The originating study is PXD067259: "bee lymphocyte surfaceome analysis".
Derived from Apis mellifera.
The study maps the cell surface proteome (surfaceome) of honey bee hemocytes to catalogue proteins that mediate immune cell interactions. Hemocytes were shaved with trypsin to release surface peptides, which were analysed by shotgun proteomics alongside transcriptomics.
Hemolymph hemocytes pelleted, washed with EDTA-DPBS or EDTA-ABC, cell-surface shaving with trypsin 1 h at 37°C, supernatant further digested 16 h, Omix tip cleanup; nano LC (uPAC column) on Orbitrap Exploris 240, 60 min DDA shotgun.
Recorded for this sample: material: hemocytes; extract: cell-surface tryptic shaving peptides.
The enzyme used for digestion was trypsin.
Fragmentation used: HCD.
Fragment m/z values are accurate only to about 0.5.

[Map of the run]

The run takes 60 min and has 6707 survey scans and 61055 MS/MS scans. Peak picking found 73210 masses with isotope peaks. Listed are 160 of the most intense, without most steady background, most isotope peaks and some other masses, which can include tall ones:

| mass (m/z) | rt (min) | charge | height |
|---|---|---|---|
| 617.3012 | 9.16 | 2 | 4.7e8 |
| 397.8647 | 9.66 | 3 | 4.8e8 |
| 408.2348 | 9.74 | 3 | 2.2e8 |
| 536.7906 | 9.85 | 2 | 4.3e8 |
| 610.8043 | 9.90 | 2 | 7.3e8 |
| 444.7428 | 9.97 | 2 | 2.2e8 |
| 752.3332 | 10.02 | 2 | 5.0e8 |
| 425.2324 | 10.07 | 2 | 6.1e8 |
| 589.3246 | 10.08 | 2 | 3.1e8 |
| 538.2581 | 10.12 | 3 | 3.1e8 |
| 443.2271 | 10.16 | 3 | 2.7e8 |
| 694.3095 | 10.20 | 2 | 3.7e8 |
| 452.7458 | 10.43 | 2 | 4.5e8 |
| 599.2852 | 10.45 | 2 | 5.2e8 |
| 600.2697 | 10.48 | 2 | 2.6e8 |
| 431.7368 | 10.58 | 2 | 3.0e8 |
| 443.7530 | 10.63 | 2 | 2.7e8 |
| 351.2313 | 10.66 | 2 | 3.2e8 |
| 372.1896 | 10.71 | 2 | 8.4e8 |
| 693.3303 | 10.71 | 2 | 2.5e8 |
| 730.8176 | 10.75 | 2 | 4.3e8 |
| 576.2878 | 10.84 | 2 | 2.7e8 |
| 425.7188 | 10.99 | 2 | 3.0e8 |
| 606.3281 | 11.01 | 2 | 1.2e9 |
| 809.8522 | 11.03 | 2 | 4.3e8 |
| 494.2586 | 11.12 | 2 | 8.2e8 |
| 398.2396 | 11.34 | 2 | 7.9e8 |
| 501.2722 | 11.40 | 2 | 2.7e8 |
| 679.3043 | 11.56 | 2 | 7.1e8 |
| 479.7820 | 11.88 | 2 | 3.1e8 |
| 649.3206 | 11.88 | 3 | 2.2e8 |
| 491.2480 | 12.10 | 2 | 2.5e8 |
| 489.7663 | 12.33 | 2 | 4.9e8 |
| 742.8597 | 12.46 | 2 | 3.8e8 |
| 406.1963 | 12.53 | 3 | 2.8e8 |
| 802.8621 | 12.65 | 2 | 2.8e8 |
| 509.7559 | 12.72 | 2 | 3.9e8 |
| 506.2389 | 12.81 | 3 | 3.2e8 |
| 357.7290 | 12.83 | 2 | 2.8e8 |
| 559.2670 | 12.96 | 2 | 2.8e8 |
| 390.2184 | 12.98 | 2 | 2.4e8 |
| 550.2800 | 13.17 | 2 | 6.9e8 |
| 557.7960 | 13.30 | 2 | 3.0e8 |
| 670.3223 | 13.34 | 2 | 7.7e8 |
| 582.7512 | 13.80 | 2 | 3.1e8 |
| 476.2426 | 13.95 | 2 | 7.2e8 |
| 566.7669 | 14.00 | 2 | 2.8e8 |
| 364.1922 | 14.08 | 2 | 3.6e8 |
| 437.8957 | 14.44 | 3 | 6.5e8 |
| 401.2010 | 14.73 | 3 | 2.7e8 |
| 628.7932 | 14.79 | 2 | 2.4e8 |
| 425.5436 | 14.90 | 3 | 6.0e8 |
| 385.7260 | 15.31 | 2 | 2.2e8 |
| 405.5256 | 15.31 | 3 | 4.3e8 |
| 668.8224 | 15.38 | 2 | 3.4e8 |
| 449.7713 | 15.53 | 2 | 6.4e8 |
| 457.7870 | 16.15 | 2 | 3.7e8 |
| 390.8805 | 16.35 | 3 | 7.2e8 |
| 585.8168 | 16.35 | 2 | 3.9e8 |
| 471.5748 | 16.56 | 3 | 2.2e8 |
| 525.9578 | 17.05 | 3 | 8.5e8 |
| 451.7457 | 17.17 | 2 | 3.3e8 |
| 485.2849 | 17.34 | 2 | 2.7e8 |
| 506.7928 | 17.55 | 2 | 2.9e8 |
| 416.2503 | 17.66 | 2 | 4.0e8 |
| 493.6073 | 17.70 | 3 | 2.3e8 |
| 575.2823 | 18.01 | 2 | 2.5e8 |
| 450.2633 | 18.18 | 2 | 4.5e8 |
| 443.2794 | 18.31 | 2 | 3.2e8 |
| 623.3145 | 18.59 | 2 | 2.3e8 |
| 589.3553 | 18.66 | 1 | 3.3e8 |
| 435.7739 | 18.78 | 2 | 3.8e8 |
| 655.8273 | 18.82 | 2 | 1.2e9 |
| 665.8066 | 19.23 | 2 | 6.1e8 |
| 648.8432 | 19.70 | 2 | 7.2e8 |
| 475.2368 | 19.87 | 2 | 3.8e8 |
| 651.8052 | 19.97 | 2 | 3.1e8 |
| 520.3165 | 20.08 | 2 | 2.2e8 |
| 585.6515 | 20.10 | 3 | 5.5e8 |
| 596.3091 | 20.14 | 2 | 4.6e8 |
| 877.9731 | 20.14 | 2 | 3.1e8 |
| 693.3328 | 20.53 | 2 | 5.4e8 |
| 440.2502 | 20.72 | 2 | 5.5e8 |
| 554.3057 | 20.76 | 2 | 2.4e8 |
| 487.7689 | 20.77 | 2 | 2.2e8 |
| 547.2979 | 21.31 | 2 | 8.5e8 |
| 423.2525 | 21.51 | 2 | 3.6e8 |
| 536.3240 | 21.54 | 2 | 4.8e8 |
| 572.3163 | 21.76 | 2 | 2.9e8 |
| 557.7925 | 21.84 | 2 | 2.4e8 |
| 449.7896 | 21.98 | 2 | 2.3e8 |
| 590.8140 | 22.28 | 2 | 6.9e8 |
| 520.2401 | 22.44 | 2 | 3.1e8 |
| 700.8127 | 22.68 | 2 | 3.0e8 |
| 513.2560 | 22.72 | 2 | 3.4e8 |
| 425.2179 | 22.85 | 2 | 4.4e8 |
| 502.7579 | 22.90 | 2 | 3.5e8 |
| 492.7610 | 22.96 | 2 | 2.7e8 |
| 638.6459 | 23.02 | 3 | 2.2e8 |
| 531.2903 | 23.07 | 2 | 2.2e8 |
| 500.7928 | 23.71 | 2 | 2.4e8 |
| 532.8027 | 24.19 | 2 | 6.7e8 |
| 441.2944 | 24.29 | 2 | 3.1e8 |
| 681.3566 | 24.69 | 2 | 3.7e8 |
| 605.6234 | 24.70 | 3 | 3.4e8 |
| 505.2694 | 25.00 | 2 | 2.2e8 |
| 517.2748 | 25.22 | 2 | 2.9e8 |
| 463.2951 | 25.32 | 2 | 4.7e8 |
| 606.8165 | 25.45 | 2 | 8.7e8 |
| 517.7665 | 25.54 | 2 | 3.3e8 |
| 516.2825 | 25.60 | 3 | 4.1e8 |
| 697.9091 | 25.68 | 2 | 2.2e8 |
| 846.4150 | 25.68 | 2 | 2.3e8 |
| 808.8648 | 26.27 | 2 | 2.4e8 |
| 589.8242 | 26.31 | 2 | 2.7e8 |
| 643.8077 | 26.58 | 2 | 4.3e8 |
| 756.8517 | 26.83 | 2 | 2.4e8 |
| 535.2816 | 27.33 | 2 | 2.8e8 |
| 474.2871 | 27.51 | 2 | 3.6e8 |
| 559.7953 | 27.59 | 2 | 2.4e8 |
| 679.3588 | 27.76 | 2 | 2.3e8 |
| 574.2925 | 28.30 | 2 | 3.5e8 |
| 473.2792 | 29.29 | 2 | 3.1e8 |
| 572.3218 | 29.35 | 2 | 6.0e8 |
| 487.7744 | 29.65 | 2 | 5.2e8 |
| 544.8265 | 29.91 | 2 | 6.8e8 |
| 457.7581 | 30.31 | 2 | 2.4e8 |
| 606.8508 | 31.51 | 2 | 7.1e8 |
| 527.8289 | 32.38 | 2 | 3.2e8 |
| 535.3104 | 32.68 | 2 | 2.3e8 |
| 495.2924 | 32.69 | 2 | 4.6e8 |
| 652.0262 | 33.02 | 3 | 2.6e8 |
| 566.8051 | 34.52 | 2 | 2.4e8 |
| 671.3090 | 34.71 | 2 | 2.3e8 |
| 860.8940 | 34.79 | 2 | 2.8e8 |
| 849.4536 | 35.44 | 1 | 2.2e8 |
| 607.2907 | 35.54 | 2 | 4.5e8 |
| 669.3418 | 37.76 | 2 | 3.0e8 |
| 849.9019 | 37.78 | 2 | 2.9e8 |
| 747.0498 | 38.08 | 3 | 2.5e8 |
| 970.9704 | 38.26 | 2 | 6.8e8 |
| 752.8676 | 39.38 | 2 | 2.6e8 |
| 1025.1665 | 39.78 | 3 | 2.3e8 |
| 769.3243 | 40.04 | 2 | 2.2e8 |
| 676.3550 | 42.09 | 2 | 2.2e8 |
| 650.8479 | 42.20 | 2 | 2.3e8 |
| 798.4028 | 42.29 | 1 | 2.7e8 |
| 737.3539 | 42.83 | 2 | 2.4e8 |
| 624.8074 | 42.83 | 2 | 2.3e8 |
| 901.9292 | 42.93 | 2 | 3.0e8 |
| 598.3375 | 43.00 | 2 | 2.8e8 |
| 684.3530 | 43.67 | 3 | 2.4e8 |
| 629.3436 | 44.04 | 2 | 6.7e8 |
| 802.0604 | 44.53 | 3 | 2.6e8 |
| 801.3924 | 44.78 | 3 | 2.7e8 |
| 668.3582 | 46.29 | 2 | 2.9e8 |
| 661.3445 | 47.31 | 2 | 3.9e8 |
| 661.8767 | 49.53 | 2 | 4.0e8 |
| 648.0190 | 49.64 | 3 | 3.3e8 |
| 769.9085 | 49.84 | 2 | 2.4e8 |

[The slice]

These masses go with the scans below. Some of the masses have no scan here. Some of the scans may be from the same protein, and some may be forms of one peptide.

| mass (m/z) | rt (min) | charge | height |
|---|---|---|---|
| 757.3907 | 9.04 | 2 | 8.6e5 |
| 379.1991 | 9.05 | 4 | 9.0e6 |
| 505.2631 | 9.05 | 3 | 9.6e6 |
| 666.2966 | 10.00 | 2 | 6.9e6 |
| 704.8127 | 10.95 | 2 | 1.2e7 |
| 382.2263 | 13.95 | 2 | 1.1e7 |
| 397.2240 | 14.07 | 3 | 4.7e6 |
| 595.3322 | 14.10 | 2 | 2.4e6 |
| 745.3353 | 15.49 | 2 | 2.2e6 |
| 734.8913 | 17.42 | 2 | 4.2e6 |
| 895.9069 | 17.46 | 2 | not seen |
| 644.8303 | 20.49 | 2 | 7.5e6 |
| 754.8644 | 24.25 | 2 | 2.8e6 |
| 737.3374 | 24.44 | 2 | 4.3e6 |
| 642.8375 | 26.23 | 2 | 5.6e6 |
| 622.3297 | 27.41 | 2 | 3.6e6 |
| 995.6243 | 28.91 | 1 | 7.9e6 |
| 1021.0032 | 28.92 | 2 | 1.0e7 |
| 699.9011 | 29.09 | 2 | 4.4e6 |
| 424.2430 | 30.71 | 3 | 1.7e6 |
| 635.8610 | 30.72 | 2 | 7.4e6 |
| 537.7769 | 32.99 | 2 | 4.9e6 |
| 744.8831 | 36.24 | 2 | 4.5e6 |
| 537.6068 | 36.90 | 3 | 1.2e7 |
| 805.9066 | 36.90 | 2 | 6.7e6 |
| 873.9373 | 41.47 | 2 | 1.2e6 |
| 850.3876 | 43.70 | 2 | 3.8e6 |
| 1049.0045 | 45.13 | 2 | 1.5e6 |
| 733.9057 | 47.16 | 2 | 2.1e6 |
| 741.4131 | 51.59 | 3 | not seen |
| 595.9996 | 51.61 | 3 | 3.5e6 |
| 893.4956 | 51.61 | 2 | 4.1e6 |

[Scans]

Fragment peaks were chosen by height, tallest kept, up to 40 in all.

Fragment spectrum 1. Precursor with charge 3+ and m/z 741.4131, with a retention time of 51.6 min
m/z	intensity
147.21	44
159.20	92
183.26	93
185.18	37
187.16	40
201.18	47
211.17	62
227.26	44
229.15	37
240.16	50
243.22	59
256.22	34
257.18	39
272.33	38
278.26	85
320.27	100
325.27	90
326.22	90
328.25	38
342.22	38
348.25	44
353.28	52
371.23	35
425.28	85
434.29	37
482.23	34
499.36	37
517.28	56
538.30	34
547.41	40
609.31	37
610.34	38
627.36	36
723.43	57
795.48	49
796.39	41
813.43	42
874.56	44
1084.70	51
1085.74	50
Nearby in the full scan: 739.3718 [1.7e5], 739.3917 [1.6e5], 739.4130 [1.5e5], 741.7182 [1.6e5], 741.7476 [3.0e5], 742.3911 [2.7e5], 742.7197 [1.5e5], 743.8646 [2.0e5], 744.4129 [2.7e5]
Peak annotations:
- 147.21: y1
- 434.29: y4
- 547.41: y5
- 874.56: y8
- 1084.70: y10
- 257.18: b2
- 499.36: b4
- 627.36: b5
- 813.43: b6
- 229.15: a2
- 342.22: a3
- 159.20: Imm-W
Ranked matches:
1) QQIEQWPLNPLDVIISSIK via the M+1 peak - 99%
Protein: Ribosomal RNA-processing protein 8 (LOC724435, A0A7M7FYP0)

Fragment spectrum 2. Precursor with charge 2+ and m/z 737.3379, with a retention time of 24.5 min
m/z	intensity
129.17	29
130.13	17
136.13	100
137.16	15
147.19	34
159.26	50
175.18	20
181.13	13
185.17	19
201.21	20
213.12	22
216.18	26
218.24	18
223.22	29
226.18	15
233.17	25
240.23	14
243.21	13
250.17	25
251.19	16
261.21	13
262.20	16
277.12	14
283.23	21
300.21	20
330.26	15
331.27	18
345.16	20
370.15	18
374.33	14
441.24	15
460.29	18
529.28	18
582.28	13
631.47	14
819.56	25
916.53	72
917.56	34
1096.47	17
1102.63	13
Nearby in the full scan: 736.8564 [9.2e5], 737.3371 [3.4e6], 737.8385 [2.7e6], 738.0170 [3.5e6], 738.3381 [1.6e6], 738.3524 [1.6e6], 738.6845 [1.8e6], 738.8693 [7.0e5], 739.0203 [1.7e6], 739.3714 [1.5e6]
Peak annotations:
- 147.19: y1
- 218.24: y2
- 331.27: y3
- 460.29: y4
- 129.17: y1-H2O
- 201.21: y2-NH3
- 233.17: b2-H2O
- 223.22: a2
Ranked matches:
1) YSQGGFENMELAK - 90%
Protein: ER membrane protein complex subunit 2 (411882, A0A7M7H509)

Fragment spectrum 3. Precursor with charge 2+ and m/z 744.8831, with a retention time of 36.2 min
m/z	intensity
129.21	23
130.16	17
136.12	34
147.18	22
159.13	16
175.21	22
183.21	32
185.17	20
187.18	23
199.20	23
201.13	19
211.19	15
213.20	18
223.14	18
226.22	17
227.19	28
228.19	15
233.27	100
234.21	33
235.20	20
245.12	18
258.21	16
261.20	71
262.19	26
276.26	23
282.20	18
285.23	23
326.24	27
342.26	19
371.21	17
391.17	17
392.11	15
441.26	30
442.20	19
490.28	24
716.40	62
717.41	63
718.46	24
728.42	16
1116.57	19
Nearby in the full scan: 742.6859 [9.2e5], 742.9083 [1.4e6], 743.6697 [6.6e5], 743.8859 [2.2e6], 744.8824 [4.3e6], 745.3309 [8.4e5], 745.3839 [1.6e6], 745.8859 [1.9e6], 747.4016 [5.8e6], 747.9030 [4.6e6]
Peak annotations:
- 147.18: y1
- 276.26: y2
- 391.17: y3
- 490.28: y4
- 716.40: y6
- 261.20: b2
- 129.21: y1-H2O
- 258.21: y2-H2O
- 233.27: a2
Ranked matches:
1) IFIGNLDPEVDEK - 99%
Protein: Splicing factor 3B subunit 4 (410434, A0A7M7R4H8)

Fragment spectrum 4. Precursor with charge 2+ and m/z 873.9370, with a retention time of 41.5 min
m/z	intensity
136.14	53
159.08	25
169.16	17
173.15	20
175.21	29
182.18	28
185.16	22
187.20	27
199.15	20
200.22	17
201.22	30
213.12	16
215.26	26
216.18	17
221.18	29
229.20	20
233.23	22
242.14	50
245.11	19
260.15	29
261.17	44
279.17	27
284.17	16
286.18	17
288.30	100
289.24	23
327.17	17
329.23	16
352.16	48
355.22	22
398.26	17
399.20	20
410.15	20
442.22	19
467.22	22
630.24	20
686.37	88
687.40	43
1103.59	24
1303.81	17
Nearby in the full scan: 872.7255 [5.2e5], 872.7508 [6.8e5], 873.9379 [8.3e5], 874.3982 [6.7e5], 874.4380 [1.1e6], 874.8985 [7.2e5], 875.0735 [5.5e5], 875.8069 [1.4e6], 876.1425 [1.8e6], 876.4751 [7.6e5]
Peak annotations: nothing assigned
Ranked matches: no peptide assigned

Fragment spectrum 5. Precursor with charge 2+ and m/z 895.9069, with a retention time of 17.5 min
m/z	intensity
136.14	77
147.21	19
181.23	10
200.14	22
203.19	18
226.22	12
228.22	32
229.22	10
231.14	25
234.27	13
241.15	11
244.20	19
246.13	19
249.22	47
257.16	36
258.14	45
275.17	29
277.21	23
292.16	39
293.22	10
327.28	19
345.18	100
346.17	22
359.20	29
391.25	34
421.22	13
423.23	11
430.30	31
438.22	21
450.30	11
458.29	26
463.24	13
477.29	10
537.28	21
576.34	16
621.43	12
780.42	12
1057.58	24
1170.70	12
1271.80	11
Peak annotations:
- 147.21: y1
- 234.27: y2
- 450.30: y4
- 537.28: y5
- 780.42: y7
- 1057.58: y9
- 1170.70: y10
- 1271.80: y11
- 277.21: b2
- 391.25: b3
- 621.43: b5
- 345.18: y3-H2O
- 249.22: a2
Ranked matches:
1) YLNETLYNNESSESK - 99%
Protein: Ribosomal RNA-processing protein 8 (LOC724435, A0A7M7FYP0)

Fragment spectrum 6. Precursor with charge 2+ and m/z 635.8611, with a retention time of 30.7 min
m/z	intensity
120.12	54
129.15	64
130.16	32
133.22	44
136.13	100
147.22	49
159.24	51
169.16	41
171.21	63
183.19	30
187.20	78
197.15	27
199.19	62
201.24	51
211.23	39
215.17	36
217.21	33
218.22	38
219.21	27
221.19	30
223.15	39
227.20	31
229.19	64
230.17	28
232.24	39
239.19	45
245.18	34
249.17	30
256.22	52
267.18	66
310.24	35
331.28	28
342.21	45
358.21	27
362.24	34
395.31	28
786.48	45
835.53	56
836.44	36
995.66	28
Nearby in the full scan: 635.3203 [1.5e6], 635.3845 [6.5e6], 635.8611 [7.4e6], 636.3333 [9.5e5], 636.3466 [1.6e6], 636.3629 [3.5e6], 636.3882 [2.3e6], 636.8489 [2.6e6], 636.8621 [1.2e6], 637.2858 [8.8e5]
Peak annotations:
- 147.22: y1
- 218.22: y2
- 331.28: y3
- 267.18: b2
- 129.15: y1-H2O
- 249.17: b2-H2O
- 362.24: b3-H2O
- 239.19: a2
- 120.12: Imm-F
Ranked matches:
1) HELVFNSIIAK - 90%
Protein: Dehydrogenase/reductase SDR family member 7 (411863, A0A7M7R794)

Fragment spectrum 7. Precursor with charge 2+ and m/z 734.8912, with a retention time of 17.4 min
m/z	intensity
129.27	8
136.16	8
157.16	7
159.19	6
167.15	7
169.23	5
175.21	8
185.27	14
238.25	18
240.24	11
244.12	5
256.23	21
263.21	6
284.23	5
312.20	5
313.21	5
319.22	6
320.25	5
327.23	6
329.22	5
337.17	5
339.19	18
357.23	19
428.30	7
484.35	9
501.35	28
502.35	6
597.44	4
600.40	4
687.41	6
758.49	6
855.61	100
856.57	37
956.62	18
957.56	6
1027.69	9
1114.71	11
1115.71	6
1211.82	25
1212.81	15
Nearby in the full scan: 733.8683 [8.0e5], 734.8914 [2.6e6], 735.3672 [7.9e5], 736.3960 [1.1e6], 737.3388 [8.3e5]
Peak annotations:
- 175.21: y1
- 501.35: y5
- 600.40: y6
- 687.41: y7
- 758.49: y8
- 855.61: y9
- 428.30: y9²⁺
- 956.62: y10
- 1027.69: y11
- 1114.71: y12
- 1211.82: y13
- 159.19: b2
- 157.16: y1-H2O
- 329.22: y3-H2O
- 484.35: y5-NH3
- 240.24: b3-H2O
- 337.17: b4-H2O
- 327.23: a4
- 502.35: y5 isotope
- 856.57: y9 isotope
- 957.56: y10 isotope
- 1115.71: y12 isotope
- 1212.81: y13 isotope
Ranked matches:
1) ASVPSATPASVPGTAR - 99%
Protein: N(4)-(beta-N-acetylglucosaminyl)-L-asparaginase (LOC411392, A0A7M7MM38)

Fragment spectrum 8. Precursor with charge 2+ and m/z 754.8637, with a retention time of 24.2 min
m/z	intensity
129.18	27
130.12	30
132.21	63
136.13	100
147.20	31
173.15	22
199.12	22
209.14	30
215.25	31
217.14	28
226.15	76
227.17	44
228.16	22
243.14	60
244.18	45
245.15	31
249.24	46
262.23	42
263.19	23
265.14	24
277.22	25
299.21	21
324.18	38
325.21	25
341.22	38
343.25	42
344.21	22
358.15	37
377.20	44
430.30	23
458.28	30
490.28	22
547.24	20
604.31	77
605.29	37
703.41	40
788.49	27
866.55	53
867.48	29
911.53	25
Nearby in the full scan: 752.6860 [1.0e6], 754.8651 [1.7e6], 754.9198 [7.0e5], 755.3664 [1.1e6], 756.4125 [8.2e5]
Peak annotations:
- 147.20: y1
- 262.23: y2
- 377.20: y3
- 490.28: y4
- 547.24: y5
- 604.31: y6
- 703.41: y7
- 866.55: y8
- 243.14: b2
- 358.15: b3
- 129.18: y1-H2O
- 130.12: y1-NH3
- 226.15: b2-NH3
- 341.22: b3-NH3
- 788.49: b7-H2O
- 215.25: a2
- 136.13: Imm-Y
- 605.29: y6 isotope
- 867.48: y8 isotope
Ranked matches:
1) NQDATIYVGGLDDK - 99%
Protein: Splicing factor 3B subunit 4 (410434, A0A7M7R4H8)

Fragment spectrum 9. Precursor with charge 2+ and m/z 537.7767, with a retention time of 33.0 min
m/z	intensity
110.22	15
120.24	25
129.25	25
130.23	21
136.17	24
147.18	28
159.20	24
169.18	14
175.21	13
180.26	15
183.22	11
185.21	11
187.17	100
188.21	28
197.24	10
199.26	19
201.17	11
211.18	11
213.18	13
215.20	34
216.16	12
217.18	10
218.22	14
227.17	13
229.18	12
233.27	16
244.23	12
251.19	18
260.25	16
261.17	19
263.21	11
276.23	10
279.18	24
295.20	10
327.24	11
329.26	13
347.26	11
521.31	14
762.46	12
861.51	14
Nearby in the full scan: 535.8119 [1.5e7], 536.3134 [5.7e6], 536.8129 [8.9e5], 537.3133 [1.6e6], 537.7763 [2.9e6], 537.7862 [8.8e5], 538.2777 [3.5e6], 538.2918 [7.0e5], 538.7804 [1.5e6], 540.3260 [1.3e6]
Peak annotations:
- 147.18: y1
- 218.22: y2
- 347.26: y3
- 215.20: b2
- 129.25: y1-H2O
- 201.17: y2-NH3
- 329.26: y3-H2O
- 197.24: b2-H2O
- 187.17: a2
- 159.20: Imm-W
Ranked matches:
1) DVVDLWEAK - 98%
Protein: ER membrane protein complex subunit 2 (411882, A0A7M7H509)

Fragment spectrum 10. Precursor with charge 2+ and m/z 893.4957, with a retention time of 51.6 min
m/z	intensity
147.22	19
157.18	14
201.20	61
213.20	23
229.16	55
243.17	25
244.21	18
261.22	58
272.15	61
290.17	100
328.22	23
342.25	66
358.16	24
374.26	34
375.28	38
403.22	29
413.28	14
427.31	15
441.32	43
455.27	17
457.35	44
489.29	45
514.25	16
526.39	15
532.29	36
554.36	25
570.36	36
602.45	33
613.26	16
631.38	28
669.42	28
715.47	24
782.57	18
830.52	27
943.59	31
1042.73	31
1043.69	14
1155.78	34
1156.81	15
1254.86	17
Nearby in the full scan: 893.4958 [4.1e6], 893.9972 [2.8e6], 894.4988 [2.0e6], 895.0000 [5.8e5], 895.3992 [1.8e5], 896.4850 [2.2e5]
Peak annotations:
- 147.22: y1
- 261.22: y2
- 374.26: y3
- 489.29: y4
- 602.45: y5
- 715.47: y6
- 830.52: y7
- 943.59: y8
- 1042.73: y9
- 1155.78: y10
- 1254.86: y11
- 290.17: b3
- 403.22: b4
- 532.29: b5
- 631.38: b6
- 243.17: y2-H2O
- 157.18: b2-H2O
- 272.15: b3-H2O
- 514.25: b5-H2O
- 613.26: b6-H2O
- 375.28: a4
- 1043.69: y9 isotope
- 1156.81: y10 isotope
Ranked matches:
1) SSDIEVLVLDILDINK - 99%
Protein: Dehydrogenase/reductase SDR family member 7 (411863, A0A7M7R794)

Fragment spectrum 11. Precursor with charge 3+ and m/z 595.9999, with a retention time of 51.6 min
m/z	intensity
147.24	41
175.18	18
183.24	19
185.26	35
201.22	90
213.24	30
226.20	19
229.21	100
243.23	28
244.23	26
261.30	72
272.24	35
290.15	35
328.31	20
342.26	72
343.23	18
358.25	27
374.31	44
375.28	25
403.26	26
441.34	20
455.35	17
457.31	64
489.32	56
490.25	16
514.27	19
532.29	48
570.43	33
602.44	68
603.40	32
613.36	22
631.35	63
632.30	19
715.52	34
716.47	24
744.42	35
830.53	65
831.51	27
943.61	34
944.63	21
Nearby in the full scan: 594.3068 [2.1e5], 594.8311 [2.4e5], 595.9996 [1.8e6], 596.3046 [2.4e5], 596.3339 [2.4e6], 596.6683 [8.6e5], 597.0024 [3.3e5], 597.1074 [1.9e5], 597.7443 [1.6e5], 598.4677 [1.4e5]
Same neutral mass as scan 10, at another charge and at about the same time. The peaks in common include that scan's y1, y2, y3, y4, y5, y6, y7 and y8.
Peak annotations:
- 147.24: y1
- 261.30: y2
- 374.31: y3
- 489.32: y4
- 602.44: y5
- 715.52: y6
- 358.25: y6²⁺
- 830.53: y7
- 943.61: y8
- 175.18: b2
- 290.15: b3
- 403.26: b4
- 532.29: b5
- 631.35: b6
- 744.42: b7
- 243.23: y2-H2O
- 514.27: b5-H2O
- 613.36: b6-H2O
- 490.25: y4 isotope
- 603.40: y5 isotope
- 632.30: b6 isotope
- 831.51: y7 isotope
- 944.63: y8 isotope
Ranked matches:
1) SSDIEVLVLDILDINK - 99%
Protein: Dehydrogenase/reductase SDR family member 7 (411863, A0A7M7R794)

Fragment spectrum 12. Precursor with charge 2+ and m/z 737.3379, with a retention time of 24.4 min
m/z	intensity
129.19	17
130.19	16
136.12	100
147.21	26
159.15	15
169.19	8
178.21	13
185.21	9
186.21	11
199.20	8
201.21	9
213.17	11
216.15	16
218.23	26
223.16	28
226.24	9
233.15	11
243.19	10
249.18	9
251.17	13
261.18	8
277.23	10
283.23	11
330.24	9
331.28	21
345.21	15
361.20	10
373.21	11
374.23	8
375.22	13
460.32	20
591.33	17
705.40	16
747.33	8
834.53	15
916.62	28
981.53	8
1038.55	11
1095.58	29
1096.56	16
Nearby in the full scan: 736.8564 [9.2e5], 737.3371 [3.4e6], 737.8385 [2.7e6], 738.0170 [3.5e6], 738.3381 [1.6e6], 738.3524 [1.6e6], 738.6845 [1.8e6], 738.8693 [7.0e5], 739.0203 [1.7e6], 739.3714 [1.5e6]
The same precursor as scan 2 and at about the same time. Shared peaks include that scan's y1, y2, y3 and y4.
Peak annotations:
- 147.21: y1
- 218.23: y2
- 331.28: y3
- 460.32: y4
- 591.33: y5
- 705.40: y6
- 834.53: y7
- 981.53: y8
- 1038.55: y9
- 1095.58: y10
- 251.17: b2
- 129.19: y1-H2O
- 201.21: y2-NH3
- 233.15: b2-H2O
- 361.20: b3-H2O
- 223.16: a2
- 1096.56: y10 isotope
Ranked matches:
1) YSQGGFENMELAK - 99%
Protein: ER membrane protein complex subunit 2 (411882, A0A7M7H509)

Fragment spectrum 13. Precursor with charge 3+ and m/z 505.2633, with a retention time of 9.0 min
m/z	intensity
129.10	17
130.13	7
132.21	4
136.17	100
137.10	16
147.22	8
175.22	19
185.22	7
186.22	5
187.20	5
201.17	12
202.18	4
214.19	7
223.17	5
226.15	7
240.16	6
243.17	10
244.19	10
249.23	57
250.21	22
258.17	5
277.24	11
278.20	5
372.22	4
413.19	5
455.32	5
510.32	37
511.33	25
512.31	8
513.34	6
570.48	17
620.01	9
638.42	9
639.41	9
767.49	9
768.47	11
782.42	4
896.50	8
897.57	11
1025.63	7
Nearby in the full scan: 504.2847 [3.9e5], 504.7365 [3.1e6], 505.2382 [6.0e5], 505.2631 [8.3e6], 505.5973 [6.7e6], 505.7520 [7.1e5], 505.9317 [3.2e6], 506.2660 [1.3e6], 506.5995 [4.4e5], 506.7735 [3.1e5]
Peak annotations:
- 175.22: y1
- 413.19: y3
- 510.32: y4
- 638.42: y5
- 767.49: y6
- 896.50: y7
- 277.24: b2
- 249.23: a2
- 136.17: Imm-Y
Ranked matches:
1) YIVNQEEKPTHR - 99%
Protein: Dehydrogenase/reductase SDR family member 7 (411863, A0A7M7R794)

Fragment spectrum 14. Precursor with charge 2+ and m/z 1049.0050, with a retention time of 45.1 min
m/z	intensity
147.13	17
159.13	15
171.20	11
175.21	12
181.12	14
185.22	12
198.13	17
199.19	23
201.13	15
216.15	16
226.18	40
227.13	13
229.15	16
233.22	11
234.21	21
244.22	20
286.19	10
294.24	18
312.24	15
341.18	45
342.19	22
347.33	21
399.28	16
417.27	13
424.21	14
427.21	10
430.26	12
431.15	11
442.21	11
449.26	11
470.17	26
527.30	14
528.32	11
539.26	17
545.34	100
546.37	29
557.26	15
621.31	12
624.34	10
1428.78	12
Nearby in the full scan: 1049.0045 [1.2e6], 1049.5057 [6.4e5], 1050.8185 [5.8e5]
Peak annotations:
- 147.13: y1
- 234.21: y2
- 347.33: y3
- 545.34: y5
- 226.18: b2
- 341.18: b3
- 470.17: b4
- 557.26: b5
- 216.15: y2-H2O
- 430.26: y4-H2O
- 527.30: y5-H2O
- 539.26: b5-H2O
- 198.13: a2
- 442.21: a4
- 546.37: y5 isotope
Ranked matches:
1) PQDESIYGDIGDYVPTISK - 99%
Protein: N(4)-(beta-N-acetylglucosaminyl)-L-asparaginase (LOC411392, A0A7M7MM38)

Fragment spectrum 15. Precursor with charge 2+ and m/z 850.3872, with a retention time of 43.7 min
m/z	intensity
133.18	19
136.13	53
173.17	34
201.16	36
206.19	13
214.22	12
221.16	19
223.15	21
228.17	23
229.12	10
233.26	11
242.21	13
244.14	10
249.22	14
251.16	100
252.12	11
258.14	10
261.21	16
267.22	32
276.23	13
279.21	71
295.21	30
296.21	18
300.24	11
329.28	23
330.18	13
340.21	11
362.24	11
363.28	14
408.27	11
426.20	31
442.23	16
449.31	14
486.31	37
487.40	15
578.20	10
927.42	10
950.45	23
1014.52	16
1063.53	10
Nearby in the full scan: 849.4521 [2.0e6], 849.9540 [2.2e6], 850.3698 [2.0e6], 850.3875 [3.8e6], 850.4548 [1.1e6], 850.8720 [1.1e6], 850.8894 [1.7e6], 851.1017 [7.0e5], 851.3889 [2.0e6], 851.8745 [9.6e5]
Peak annotations:
- 133.18: y1
- 296.21: y2
- 201.16: b2
- 329.28: b3
- 442.23: b4
- 279.21: y2-NH3
- 927.42: b9-NH3
- 173.17: a2
- 136.13: Imm-Y
Ranked matches:
1) SLQIMNEAGLMESYN - 90%
Protein: Cytochrome c oxidase subunit 6C isoform X1 (100359410, A0A7M7IKN1)

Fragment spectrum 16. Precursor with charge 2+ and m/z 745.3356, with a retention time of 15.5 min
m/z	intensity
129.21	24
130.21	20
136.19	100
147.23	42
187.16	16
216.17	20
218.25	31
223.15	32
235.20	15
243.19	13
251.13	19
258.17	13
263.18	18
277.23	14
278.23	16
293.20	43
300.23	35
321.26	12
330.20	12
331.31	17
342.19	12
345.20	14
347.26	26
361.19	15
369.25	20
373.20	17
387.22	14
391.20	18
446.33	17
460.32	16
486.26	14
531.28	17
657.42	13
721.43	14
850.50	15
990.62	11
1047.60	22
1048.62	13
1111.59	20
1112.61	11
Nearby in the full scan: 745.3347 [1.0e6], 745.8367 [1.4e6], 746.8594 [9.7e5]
Relative to scan 2, the neutral mass is about 16.00 Da heavier. The peaks in common include that scan's y1, y2, y3 and y4.
Peak annotations:
- 147.23: y1
- 218.25: y2
- 331.31: y3
- 460.32: y4
- 721.43: y6
- 850.50: y7
- 1111.59: y10
- 251.13: b2
- 129.21: y1-H2O
- 361.19: b3-H2O
- 223.15: a2
- 1112.61: y10 isotope
Ranked matches:
1) YSQGGFENM[+15.9949]ELAK - 99%
Protein: ER membrane protein complex subunit 2 (411882, A0A7M7H509)

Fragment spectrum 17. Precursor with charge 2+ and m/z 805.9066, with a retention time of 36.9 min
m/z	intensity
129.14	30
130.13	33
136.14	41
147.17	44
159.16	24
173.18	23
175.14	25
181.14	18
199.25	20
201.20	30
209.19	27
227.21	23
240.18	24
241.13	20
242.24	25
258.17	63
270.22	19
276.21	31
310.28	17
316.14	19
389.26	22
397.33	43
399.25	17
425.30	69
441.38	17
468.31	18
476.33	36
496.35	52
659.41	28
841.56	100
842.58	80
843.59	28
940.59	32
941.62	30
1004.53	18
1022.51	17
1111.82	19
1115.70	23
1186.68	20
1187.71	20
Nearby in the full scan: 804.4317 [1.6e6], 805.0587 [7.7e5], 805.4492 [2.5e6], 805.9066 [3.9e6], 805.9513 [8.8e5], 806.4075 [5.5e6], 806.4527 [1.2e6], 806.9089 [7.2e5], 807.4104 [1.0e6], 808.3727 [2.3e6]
Peak annotations:
- 276.21: y2
- 389.26: y3
- 476.33: y4
- 1115.70: y9
- 1186.68: y10
- 175.14: b2
- 425.30: b4
- 496.35: b5
- 659.41: b6
- 1022.51: b9
- 129.14: y1-H2O
- 130.13: y1-NH3
- 258.17: y2-H2O
- 270.22: b3-H2O
- 1004.53: b9-H2O
- 397.33: a4
- 147.17: y1 or a2
- 136.14: Imm-Y
Ranked matches:
1) SSLHAYFESLSIEK - 99%
Protein: Dehydrogenase/reductase SDR family member 7 (411863, A0A7M7R794)

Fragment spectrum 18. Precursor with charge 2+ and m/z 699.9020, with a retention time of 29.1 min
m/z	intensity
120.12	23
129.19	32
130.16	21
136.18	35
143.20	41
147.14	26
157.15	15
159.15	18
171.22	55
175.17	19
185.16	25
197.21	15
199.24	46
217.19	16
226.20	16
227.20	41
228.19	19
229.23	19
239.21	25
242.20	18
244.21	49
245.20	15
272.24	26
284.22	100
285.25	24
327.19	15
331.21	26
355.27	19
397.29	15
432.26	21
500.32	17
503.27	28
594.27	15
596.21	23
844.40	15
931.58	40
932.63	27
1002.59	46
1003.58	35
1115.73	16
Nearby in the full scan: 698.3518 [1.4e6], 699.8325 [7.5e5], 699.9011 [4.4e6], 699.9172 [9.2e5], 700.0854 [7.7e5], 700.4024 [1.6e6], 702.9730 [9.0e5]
Peak annotations:
- 147.14: y1
- 244.21: y2
- 331.21: y3
- 432.26: y4
- 503.27: y5
- 844.40: y8
- 931.58: y9
- 1002.59: y10
- 1115.73: y11
- 171.22: b2
- 284.22: b3
- 397.29: b4
- 129.19: y1-H2O
- 226.20: y2-H2O
- 227.20: y2-NH3
- 143.20: a2
- 932.63: y9 isotope
- 1003.58: y10 isotope
Ranked matches:
1) GLLLASNNIATSPK - 99%
Protein: ER membrane protein complex subunit 2 (411882, A0A7M7H509)

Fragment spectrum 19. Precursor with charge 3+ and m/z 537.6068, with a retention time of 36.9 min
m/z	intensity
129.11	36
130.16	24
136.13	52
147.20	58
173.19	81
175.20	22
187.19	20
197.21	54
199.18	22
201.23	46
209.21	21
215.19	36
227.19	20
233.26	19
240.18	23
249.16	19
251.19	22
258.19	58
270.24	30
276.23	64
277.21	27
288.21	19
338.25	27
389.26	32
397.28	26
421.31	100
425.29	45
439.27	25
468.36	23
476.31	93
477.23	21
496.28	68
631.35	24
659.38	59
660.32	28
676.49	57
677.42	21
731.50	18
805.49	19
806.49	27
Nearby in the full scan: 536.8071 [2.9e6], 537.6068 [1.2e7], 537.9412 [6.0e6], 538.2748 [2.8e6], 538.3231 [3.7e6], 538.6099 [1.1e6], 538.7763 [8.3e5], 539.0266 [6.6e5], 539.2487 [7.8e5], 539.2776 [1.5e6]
Same neutral mass as scan 17, at another charge and at about the same time. Recurring here: that scan's b2, b4, b5, b6, y2, y3 and y4.
Peak annotations:
- 147.20: y1
- 276.23: y2
- 389.26: y3
- 476.31: y4
- 676.49: y6
- 805.49: y7
- 175.20: b2
- 288.21: b3
- 425.29: b4
- 496.28: b5
- 659.38: b6
- 806.49: b7
- 129.11: y1-H2O
- 270.24: b3-H2O
- 397.28: a4
- 631.35: a6
- 468.36: b8²⁺ or a5
- 136.13: Imm-Y
- 477.23: y4 isotope
- 660.32: b6 isotope
- 677.42: y6 isotope
Ranked matches:
1) SSLHAYFESLSIEK - 99%
Protein: Dehydrogenase/reductase SDR family member 7 (411863, A0A7M7R794)

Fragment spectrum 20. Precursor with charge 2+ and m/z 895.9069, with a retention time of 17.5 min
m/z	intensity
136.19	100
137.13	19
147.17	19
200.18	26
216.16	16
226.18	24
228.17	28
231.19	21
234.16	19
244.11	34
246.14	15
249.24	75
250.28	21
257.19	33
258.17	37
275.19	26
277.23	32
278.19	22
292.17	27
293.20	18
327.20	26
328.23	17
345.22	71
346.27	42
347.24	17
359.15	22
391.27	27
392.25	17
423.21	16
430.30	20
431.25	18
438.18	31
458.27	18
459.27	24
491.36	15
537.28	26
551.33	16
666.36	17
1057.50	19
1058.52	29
Same precursor as scan 5 and at about the same time. Shared peaks include that scan's b2, b3, y1, y2, y5 and y9.
Peak annotations:
- 147.17: y1
- 234.16: y2
- 537.28: y5
- 666.36: y6
- 1057.50: y9
- 277.23: b2
- 391.27: b3
- 216.16: y2-H2O
- 345.22: y3-H2O
- 249.24: a2
Ranked matches:
1) YLNETLYNNESSESK - 99%
Protein: Ribosomal RNA-processing protein 8 (LOC724435, A0A7M7FYP0)

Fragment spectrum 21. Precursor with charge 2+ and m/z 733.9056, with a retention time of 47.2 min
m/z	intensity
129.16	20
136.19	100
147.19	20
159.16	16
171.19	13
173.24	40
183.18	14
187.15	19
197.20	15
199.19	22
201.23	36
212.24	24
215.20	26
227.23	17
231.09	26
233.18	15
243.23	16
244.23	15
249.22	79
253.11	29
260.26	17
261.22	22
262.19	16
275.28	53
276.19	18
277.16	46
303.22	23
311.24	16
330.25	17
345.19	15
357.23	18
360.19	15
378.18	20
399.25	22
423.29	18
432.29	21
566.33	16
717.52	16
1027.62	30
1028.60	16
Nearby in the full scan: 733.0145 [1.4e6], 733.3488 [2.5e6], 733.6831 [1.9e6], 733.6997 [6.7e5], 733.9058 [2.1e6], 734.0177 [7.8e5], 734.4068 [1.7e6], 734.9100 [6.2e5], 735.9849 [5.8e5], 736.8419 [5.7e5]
Peak annotations:
- 147.19: y1
- 260.26: y2
- 717.52: y6
- 1027.62: y9
- 277.16: b2
- 129.16: y1-H2O
- 243.23: y2-NH3
- 249.22: a2
- 136.19: Imm-Y
- 159.16: Imm-W
- 1028.60: y9 isotope
Ranked matches:
1) IYYPNVGTWIIK - 85%
2) something else - 15%
Protein: Dehydrogenase/reductase SDR family member 7 (411863, A0A7M7R794)

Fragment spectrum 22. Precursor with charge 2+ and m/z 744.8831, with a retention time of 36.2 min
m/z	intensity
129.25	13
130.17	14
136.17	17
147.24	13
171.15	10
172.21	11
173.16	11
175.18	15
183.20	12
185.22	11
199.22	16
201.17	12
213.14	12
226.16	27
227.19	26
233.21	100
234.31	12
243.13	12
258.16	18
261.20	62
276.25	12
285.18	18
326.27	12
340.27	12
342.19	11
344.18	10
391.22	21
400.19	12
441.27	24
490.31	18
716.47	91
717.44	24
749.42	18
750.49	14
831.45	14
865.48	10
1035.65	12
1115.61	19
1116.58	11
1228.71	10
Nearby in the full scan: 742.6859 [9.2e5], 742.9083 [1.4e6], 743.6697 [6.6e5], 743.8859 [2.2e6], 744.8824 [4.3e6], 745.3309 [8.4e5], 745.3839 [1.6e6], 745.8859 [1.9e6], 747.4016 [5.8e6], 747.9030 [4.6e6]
Same precursor as scan 3 and at about the same time. The peaks in common include scan 3's b2, y1, y2, y3, y4 and y6.
Peak annotations:
- 147.24: y1
- 276.25: y2
- 391.22: y3
- 490.31: y4
- 716.47: y6
- 831.45: y7
- 1115.61: y10
- 1228.71: y11
- 261.20: b2
- 129.25: y1-H2O
- 130.17: y1-NH3
- 258.16: y2-H2O
- 243.13: b2-H2O
- 233.21: a2
- 717.44: y6 isotope
- 1116.58: y10 isotope
Ranked matches:
1) IFIGNLDPEVDEK - 99%
Protein: Splicing factor 3B subunit 4 (410434, A0A7M7R4H8)

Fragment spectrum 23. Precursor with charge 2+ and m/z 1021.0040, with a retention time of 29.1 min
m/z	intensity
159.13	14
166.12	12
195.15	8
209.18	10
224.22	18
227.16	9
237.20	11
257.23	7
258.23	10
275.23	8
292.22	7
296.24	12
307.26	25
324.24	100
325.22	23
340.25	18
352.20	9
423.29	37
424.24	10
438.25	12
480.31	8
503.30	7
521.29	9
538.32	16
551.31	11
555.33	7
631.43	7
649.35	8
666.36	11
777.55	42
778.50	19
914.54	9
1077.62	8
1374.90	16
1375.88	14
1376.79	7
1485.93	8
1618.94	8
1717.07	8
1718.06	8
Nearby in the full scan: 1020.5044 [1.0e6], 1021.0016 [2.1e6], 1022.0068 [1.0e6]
Peak annotations:
- 423.29: y3
- 538.32: y4
- 551.31: b5
- 666.36: b12²⁺
- 1618.94: b15
- 521.29: y4-NH3
- 1485.93: b14-H2O
- 424.24: y3 isotope
Ranked matches:
1) M[+15.9949]NSDSARIVLNNATDYIK - 75%
2) something else - 25%
Protein: 1-acyl-sn-glycerol-3-phosphate acyltransferase (LOC724907, A0A7M7MPC7), if the peptide is right

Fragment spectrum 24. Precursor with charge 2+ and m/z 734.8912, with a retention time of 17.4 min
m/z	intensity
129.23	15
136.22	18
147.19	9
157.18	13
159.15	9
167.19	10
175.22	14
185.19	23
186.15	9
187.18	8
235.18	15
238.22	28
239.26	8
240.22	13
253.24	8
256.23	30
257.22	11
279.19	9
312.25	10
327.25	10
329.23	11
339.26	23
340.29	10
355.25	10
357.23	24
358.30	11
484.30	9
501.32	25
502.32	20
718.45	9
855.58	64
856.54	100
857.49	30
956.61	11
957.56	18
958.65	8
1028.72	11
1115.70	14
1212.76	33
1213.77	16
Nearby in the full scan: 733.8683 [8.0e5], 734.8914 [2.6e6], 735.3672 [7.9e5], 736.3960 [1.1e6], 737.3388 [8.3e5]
Same precursor as scan 7 and at about the same time. Recurring here: scan 7's b2, y1, y5, y9 and y10.
Peak annotations:
- 175.22: y1
- 501.32: y5
- 855.58: y9
- 956.61: y10
- 159.15: b2
- 355.25: b4
- 157.18: y1-H2O
- 329.23: y3-H2O
- 484.30: y5-NH3
- 240.22: b3-H2O
- 327.25: a4
Ranked matches:
1) ASVPSATPASVPGTAR - 90%
Protein: N(4)-(beta-N-acetylglucosaminyl)-L-asparaginase (LOC411392, A0A7M7MM38)

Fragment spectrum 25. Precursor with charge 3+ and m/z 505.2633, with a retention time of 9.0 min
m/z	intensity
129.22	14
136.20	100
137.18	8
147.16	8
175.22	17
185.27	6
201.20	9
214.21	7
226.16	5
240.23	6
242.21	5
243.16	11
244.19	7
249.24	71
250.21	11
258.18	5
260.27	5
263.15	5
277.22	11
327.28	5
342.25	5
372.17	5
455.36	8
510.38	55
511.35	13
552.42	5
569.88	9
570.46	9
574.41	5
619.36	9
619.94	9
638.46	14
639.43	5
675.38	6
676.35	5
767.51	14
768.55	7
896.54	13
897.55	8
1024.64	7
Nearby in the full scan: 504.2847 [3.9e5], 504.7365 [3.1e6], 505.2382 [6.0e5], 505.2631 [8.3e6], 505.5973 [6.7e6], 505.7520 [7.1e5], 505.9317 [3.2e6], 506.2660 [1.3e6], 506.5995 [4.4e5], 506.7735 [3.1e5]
Same precursor as scan 13 and at about the same time. The peaks in common include that scan's b2, y1, y4, y5, y6 and y7.
Peak annotations:
- 175.22: y1
- 510.38: y4
- 638.46: y5
- 767.51: y6
- 896.54: y7
- 1024.64: y8
- 569.88: y9²⁺
- 619.36: y10²⁺
- 277.22: b2
- 249.24: a2
- 136.20: Imm-Y
- 511.35: y4 isotope
- 639.43: y5 isotope
- 768.55: y6 isotope
- 897.55: y7 isotope
Ranked matches:
1) YIVNQEEKPTHR - 99%
Protein: Dehydrogenase/reductase SDR family member 7 (411863, A0A7M7R794)

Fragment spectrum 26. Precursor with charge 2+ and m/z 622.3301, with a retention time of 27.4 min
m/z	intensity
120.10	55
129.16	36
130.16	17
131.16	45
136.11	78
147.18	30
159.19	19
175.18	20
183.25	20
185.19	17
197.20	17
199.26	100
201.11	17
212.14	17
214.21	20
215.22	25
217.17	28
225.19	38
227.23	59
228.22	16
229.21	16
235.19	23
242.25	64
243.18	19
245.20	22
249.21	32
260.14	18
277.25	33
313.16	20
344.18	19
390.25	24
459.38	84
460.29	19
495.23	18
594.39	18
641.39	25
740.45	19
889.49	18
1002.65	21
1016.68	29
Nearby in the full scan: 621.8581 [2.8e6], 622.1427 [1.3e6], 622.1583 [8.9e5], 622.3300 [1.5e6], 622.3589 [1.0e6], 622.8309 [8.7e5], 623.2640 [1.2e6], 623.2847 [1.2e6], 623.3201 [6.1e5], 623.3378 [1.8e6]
Peak annotations:
- 147.18: y1
- 459.38: y4
- 889.49: y8
- 1002.65: y9
- 242.25: b2
- 129.16: y1-H2O
- 225.19: b2-NH3
- 214.21: a2
- 344.18: y6²⁺ or y3-H2O
- 460.29: y4 isotope
Ranked matches:
1) LQLSDLDPNTK - 99%
Protein: Large ribosomal subunit protein mL54 (726480, A0A7M7FZ31)

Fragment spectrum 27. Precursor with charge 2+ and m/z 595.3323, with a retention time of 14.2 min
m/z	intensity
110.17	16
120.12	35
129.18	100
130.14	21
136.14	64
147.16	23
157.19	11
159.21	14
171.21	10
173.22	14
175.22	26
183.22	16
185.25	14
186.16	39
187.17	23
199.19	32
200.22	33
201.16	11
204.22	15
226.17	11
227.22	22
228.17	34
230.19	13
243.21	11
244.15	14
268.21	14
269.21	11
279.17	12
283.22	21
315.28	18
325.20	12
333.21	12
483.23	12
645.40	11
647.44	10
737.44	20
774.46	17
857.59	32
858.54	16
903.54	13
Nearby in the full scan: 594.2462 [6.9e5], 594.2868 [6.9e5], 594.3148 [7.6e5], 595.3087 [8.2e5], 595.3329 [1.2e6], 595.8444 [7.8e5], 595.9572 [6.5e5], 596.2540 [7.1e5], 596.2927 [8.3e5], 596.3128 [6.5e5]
Peak annotations:
- 147.16: y1
- 204.22: y2
- 647.44: y6
- 857.59: y8
- 129.18: y1-H2O
- 186.16: y2-H2O
- 315.28: b3-H2O or y3-H2O
- 333.21: y3 or b3
- 858.54: y8 isotope
Ranked matches:
1) FGKPINSLEGK - 90%
Protein: Dehydrogenase/reductase SDR family member 7 (411863, A0A7M7R794)

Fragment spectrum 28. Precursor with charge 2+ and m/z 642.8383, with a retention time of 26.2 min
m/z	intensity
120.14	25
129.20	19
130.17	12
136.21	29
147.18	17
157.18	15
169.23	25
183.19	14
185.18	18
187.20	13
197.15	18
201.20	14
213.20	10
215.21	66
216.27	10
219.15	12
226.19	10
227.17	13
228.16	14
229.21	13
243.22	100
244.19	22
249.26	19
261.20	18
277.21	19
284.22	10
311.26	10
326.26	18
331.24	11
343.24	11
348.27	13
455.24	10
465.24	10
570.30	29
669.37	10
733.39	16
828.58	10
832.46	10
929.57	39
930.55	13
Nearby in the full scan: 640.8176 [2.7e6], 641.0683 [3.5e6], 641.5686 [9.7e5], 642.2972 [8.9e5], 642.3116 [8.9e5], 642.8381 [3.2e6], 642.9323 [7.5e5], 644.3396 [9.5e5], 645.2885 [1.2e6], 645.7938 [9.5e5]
Peak annotations:
- 147.18: y1
- 261.20: y2
- 733.39: y6
- 832.46: y7
- 929.57: y8
- 465.24: y8²⁺
- 243.22: b2
- 129.20: y1-H2O
- 343.24: y3-NH3
- 215.21: a2
- 930.55: y8 isotope
Ranked matches:
1) IEIPVEEDVNK - 99%
Protein: Large ribosomal subunit protein mL54 (726480, A0A7M7FZ31)

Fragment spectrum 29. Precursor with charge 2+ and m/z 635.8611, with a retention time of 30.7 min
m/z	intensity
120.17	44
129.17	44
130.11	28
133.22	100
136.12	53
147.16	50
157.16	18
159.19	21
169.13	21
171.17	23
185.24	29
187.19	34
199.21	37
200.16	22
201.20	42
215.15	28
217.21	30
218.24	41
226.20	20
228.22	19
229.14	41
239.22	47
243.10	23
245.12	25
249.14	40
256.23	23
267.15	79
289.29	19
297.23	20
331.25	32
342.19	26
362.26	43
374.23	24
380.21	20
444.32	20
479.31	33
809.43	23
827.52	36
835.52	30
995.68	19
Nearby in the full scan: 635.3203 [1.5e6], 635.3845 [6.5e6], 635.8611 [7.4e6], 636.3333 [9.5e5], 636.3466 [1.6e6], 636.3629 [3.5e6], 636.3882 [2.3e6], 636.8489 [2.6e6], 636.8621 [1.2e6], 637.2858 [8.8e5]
Same precursor as scan 6 and at about the same time. Recurring here: scan 6's b2, y1, y2 and y3.
Peak annotations:
- 147.16: y1
- 218.24: y2
- 331.25: y3
- 444.32: y4
- 267.15: b2
- 380.21: b3
- 479.31: b4
- 827.52: b7
- 129.17: y1-H2O
- 201.20: y2-NH3
- 249.14: b2-H2O
- 362.26: b3-H2O
- 809.43: b7-H2O
- 239.22: a2
- 120.17: Imm-F
Ranked matches:
1) HELVFNSIIAK - 99%
Protein: Dehydrogenase/reductase SDR family member 7 (411863, A0A7M7R794)

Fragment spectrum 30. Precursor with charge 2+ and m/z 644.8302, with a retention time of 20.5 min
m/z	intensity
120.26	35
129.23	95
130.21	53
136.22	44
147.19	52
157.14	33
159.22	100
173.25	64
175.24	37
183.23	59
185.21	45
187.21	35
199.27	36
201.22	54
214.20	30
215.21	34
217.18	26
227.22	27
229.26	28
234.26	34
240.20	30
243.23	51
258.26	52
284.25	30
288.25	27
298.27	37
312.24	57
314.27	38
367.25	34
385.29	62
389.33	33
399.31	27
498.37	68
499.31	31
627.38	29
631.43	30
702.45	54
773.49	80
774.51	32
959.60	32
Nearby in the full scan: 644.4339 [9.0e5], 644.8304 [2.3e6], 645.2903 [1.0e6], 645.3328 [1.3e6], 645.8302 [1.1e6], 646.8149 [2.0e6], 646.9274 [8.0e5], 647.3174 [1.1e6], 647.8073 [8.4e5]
Peak annotations:
- 147.19: y1
- 389.33: y3
- 631.43: y5
- 702.45: y6
- 773.49: y7
- 959.60: y8
- 201.22: b2
- 129.23: y1-H2O
- 183.23: b2-H2O
- 312.24: b3-H2O
- 498.37: b4-H2O
- 173.25: a2
- 159.22: Imm-W
- 499.31: b4-H2O isotope
- 774.51: y7 isotope
Ranked matches:
1) LSEWAANQIEK - 99%
Protein: ER membrane protein complex subunit 2 (411882, A0A7M7H509)

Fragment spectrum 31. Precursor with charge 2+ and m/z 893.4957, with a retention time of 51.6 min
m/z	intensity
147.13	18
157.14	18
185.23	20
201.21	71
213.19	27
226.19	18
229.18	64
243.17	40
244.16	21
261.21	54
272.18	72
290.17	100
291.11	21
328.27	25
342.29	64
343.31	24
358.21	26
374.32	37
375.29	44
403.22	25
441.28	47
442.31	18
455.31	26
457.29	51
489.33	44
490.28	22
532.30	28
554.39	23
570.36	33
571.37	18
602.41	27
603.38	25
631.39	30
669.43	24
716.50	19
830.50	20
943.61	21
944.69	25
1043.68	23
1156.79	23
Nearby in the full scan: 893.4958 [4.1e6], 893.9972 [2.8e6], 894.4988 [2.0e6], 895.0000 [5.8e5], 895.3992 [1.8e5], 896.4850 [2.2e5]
Same precursor as scan 10 and at about the same time. The peaks in common include that scan's b5, b6, y2, y3, y4, y5, y7 and y8.
Peak annotations:
- 261.21: y2
- 374.32: y3
- 489.33: y4
- 602.41: y5
- 830.50: y7
- 943.61: y8
- 290.17: b3
- 403.22: b4
- 532.30: b5
- 631.39: b6
- 243.17: y2-H2O
- 157.14: b2-H2O
- 272.18: b3-H2O
- 375.29: a4
- 716.50: a7
- 147.13: y1 or a2
Ranked matches:
1) SSDIEVLVLDILDINK - 99%
Protein: Dehydrogenase/reductase SDR family member 7 (411863, A0A7M7R794)

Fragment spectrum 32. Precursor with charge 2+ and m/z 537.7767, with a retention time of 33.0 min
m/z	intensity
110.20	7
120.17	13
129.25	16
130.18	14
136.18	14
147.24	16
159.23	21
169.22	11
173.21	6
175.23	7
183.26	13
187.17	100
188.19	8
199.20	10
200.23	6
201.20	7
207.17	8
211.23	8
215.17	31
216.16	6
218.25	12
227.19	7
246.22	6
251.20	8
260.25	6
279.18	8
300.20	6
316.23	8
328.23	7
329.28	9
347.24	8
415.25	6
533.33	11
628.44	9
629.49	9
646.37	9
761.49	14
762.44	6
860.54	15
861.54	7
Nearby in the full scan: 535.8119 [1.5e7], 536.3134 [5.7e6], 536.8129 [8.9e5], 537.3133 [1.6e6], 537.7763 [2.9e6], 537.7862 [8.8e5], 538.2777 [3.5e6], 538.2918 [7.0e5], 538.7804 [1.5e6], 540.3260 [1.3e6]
Same precursor as scan 9 and at about the same time. The peaks in common include scan 9's b2, y1, y2 and y3.
Peak annotations:
- 147.24: y1
- 218.25: y2
- 347.24: y3
- 533.33: y4
- 646.37: y5
- 761.49: y6
- 860.54: y7
- 215.17: b2
- 129.25: y1-H2O
- 201.20: y2-NH3
- 329.28: y3-H2O
- 628.44: y5-H2O
- 629.49: y5-NH3
- 187.17: a2
- 159.23: Imm-W
- 762.44: y6 isotope
- 861.54: y7 isotope
Ranked matches:
1) DVVDLWEAK - 99%
Protein: ER membrane protein complex subunit 2 (411882, A0A7M7H509)

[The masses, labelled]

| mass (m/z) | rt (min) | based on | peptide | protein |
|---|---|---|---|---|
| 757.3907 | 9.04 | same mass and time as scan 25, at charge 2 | YIVNQEEKPTHR | Dehydrogenase/reductase SDR family member 7 (A0A7M7R794) |
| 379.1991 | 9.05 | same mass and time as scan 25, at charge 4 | YIVNQEEKPTHR | Dehydrogenase/reductase SDR family member 7 (A0A7M7R794) |
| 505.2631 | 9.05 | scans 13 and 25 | YIVNQEEKPTHR | Dehydrogenase/reductase SDR family member 7 (A0A7M7R794) |
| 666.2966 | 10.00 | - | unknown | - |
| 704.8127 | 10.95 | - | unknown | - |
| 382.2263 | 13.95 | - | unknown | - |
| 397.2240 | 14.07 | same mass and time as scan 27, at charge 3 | FGKPINSLEGK | Dehydrogenase/reductase SDR family member 7 (A0A7M7R794) |
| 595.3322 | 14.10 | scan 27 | FGKPINSLEGK | Dehydrogenase/reductase SDR family member 7 (A0A7M7R794) |
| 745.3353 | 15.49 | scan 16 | YSQGGFENM[+15.9949]ELAK | ER membrane protein complex subunit 2 (A0A7M7H509) |
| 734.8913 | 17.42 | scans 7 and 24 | ASVPSATPASVPGTAR | N(4)-(beta-N-acetylglucosaminyl)-L-asparaginase (A0A7M7MM38) |
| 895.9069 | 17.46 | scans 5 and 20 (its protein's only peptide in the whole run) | YLNETLYNNESSESK | Ribosomal RNA-processing protein 8 (A0A7M7FYP0) (rests on one peptide) |
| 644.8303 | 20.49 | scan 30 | LSEWAANQIEK | ER membrane protein complex subunit 2 (A0A7M7H509) |
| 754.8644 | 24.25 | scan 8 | NQDATIYVGGLDDK | Splicing factor 3B subunit 4 (A0A7M7R4H8) |
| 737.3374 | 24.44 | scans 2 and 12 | YSQGGFENMELAK | ER membrane protein complex subunit 2 (A0A7M7H509) |
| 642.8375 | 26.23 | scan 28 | IEIPVEEDVNK | Large ribosomal subunit protein mL54 (A0A7M7FZ31) |
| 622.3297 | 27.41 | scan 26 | LQLSDLDPNTK | Large ribosomal subunit protein mL54 (A0A7M7FZ31) |
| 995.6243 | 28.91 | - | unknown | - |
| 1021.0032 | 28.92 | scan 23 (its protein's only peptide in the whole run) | M[+15.9949]NSDSARIVLNNATDYIK (uncertain) | 1-acyl-sn-glycerol-3-phosphate acyltransferase (A0A7M7MPC7), if the peptide is right (rests on one peptide) |
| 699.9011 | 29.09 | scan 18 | GLLLASNNIATSPK | ER membrane protein complex subunit 2 (A0A7M7H509) |
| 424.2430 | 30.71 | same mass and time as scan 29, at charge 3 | HELVFNSIIAK | Dehydrogenase/reductase SDR family member 7 (A0A7M7R794) |
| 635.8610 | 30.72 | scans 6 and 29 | HELVFNSIIAK | Dehydrogenase/reductase SDR family member 7 (A0A7M7R794) |
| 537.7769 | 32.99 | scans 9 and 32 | DVVDLWEAK | ER membrane protein complex subunit 2 (A0A7M7H509) |
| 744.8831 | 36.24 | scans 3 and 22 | IFIGNLDPEVDEK | Splicing factor 3B subunit 4 (A0A7M7R4H8) |
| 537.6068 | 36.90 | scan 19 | SSLHAYFESLSIEK | Dehydrogenase/reductase SDR family member 7 (A0A7M7R794) |
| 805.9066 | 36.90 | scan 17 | SSLHAYFESLSIEK | Dehydrogenase/reductase SDR family member 7 (A0A7M7R794) |
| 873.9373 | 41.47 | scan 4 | unknown | - |
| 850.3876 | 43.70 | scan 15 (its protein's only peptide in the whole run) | SLQIMNEAGLMESYN | Cytochrome c oxidase subunit 6C isoform X1 (A0A7M7IKN1) (rests on one peptide) |
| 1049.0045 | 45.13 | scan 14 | PQDESIYGDIGDYVPTISK | N(4)-(beta-N-acetylglucosaminyl)-L-asparaginase (A0A7M7MM38) |
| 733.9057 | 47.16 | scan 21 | IYYPNVGTWIIK | Dehydrogenase/reductase SDR family member 7 (A0A7M7R794) |
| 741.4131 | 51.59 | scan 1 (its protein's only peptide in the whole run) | QQIEQWPLNPLDVIISSIK via the M+1 peak | Ribosomal RNA-processing protein 8 (A0A7M7FYP0) (rests on one peptide) |
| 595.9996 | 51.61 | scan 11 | SSDIEVLVLDILDINK | Dehydrogenase/reductase SDR family member 7 (A0A7M7R794) |
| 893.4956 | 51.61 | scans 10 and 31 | SSDIEVLVLDILDINK | Dehydrogenase/reductase SDR family member 7 (A0A7M7R794) |

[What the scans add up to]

- Scans 1, 5 and 20: 2 peptides of Ribosomal RNA-processing protein 8 (LOC724435, A0A7M7FYP0). These scans cover residues 277-291 and 310-328 of its 478 residues.
- Scans 2, 9, 12, 16, 18, 30 and 32: 4 peptides of ER membrane protein complex subunit 2 (411882, A0A7M7H509). These scans cover residues 30-38, 198-210, 229-242 and 254-264 of its 289 residues.
- Scans 3, 8 and 22: 2 peptides of Splicing factor 3B subunit 4 (410434, A0A7M7R4H8). These scans cover residues 10-23 and 102-114 of its 413 residues.
- Scans 6, 10, 11, 13, 17, 19, 21, 25, 27, 29 and 31: 6 peptides of Dehydrogenase/reductase SDR family member 7 (411863, A0A7M7R794). These scans cover residues 37-47, 99-125, 205-218, 250-261 and 297-308 of its 329 residues.
- Scans 7, 14 and 24: 2 peptides of N(4)-(beta-N-acetylglucosaminyl)-L-asparaginase (LOC411392, A0A7M7MM38). These scans cover residues 401-416 and 691-709 of its 888 residues.
- Scans 26 and 28: 2 peptides of Large ribosomal subunit protein mL54 (726480, A0A7M7FZ31). These scans cover residues 42-52 and 89-99 of its 124 residues.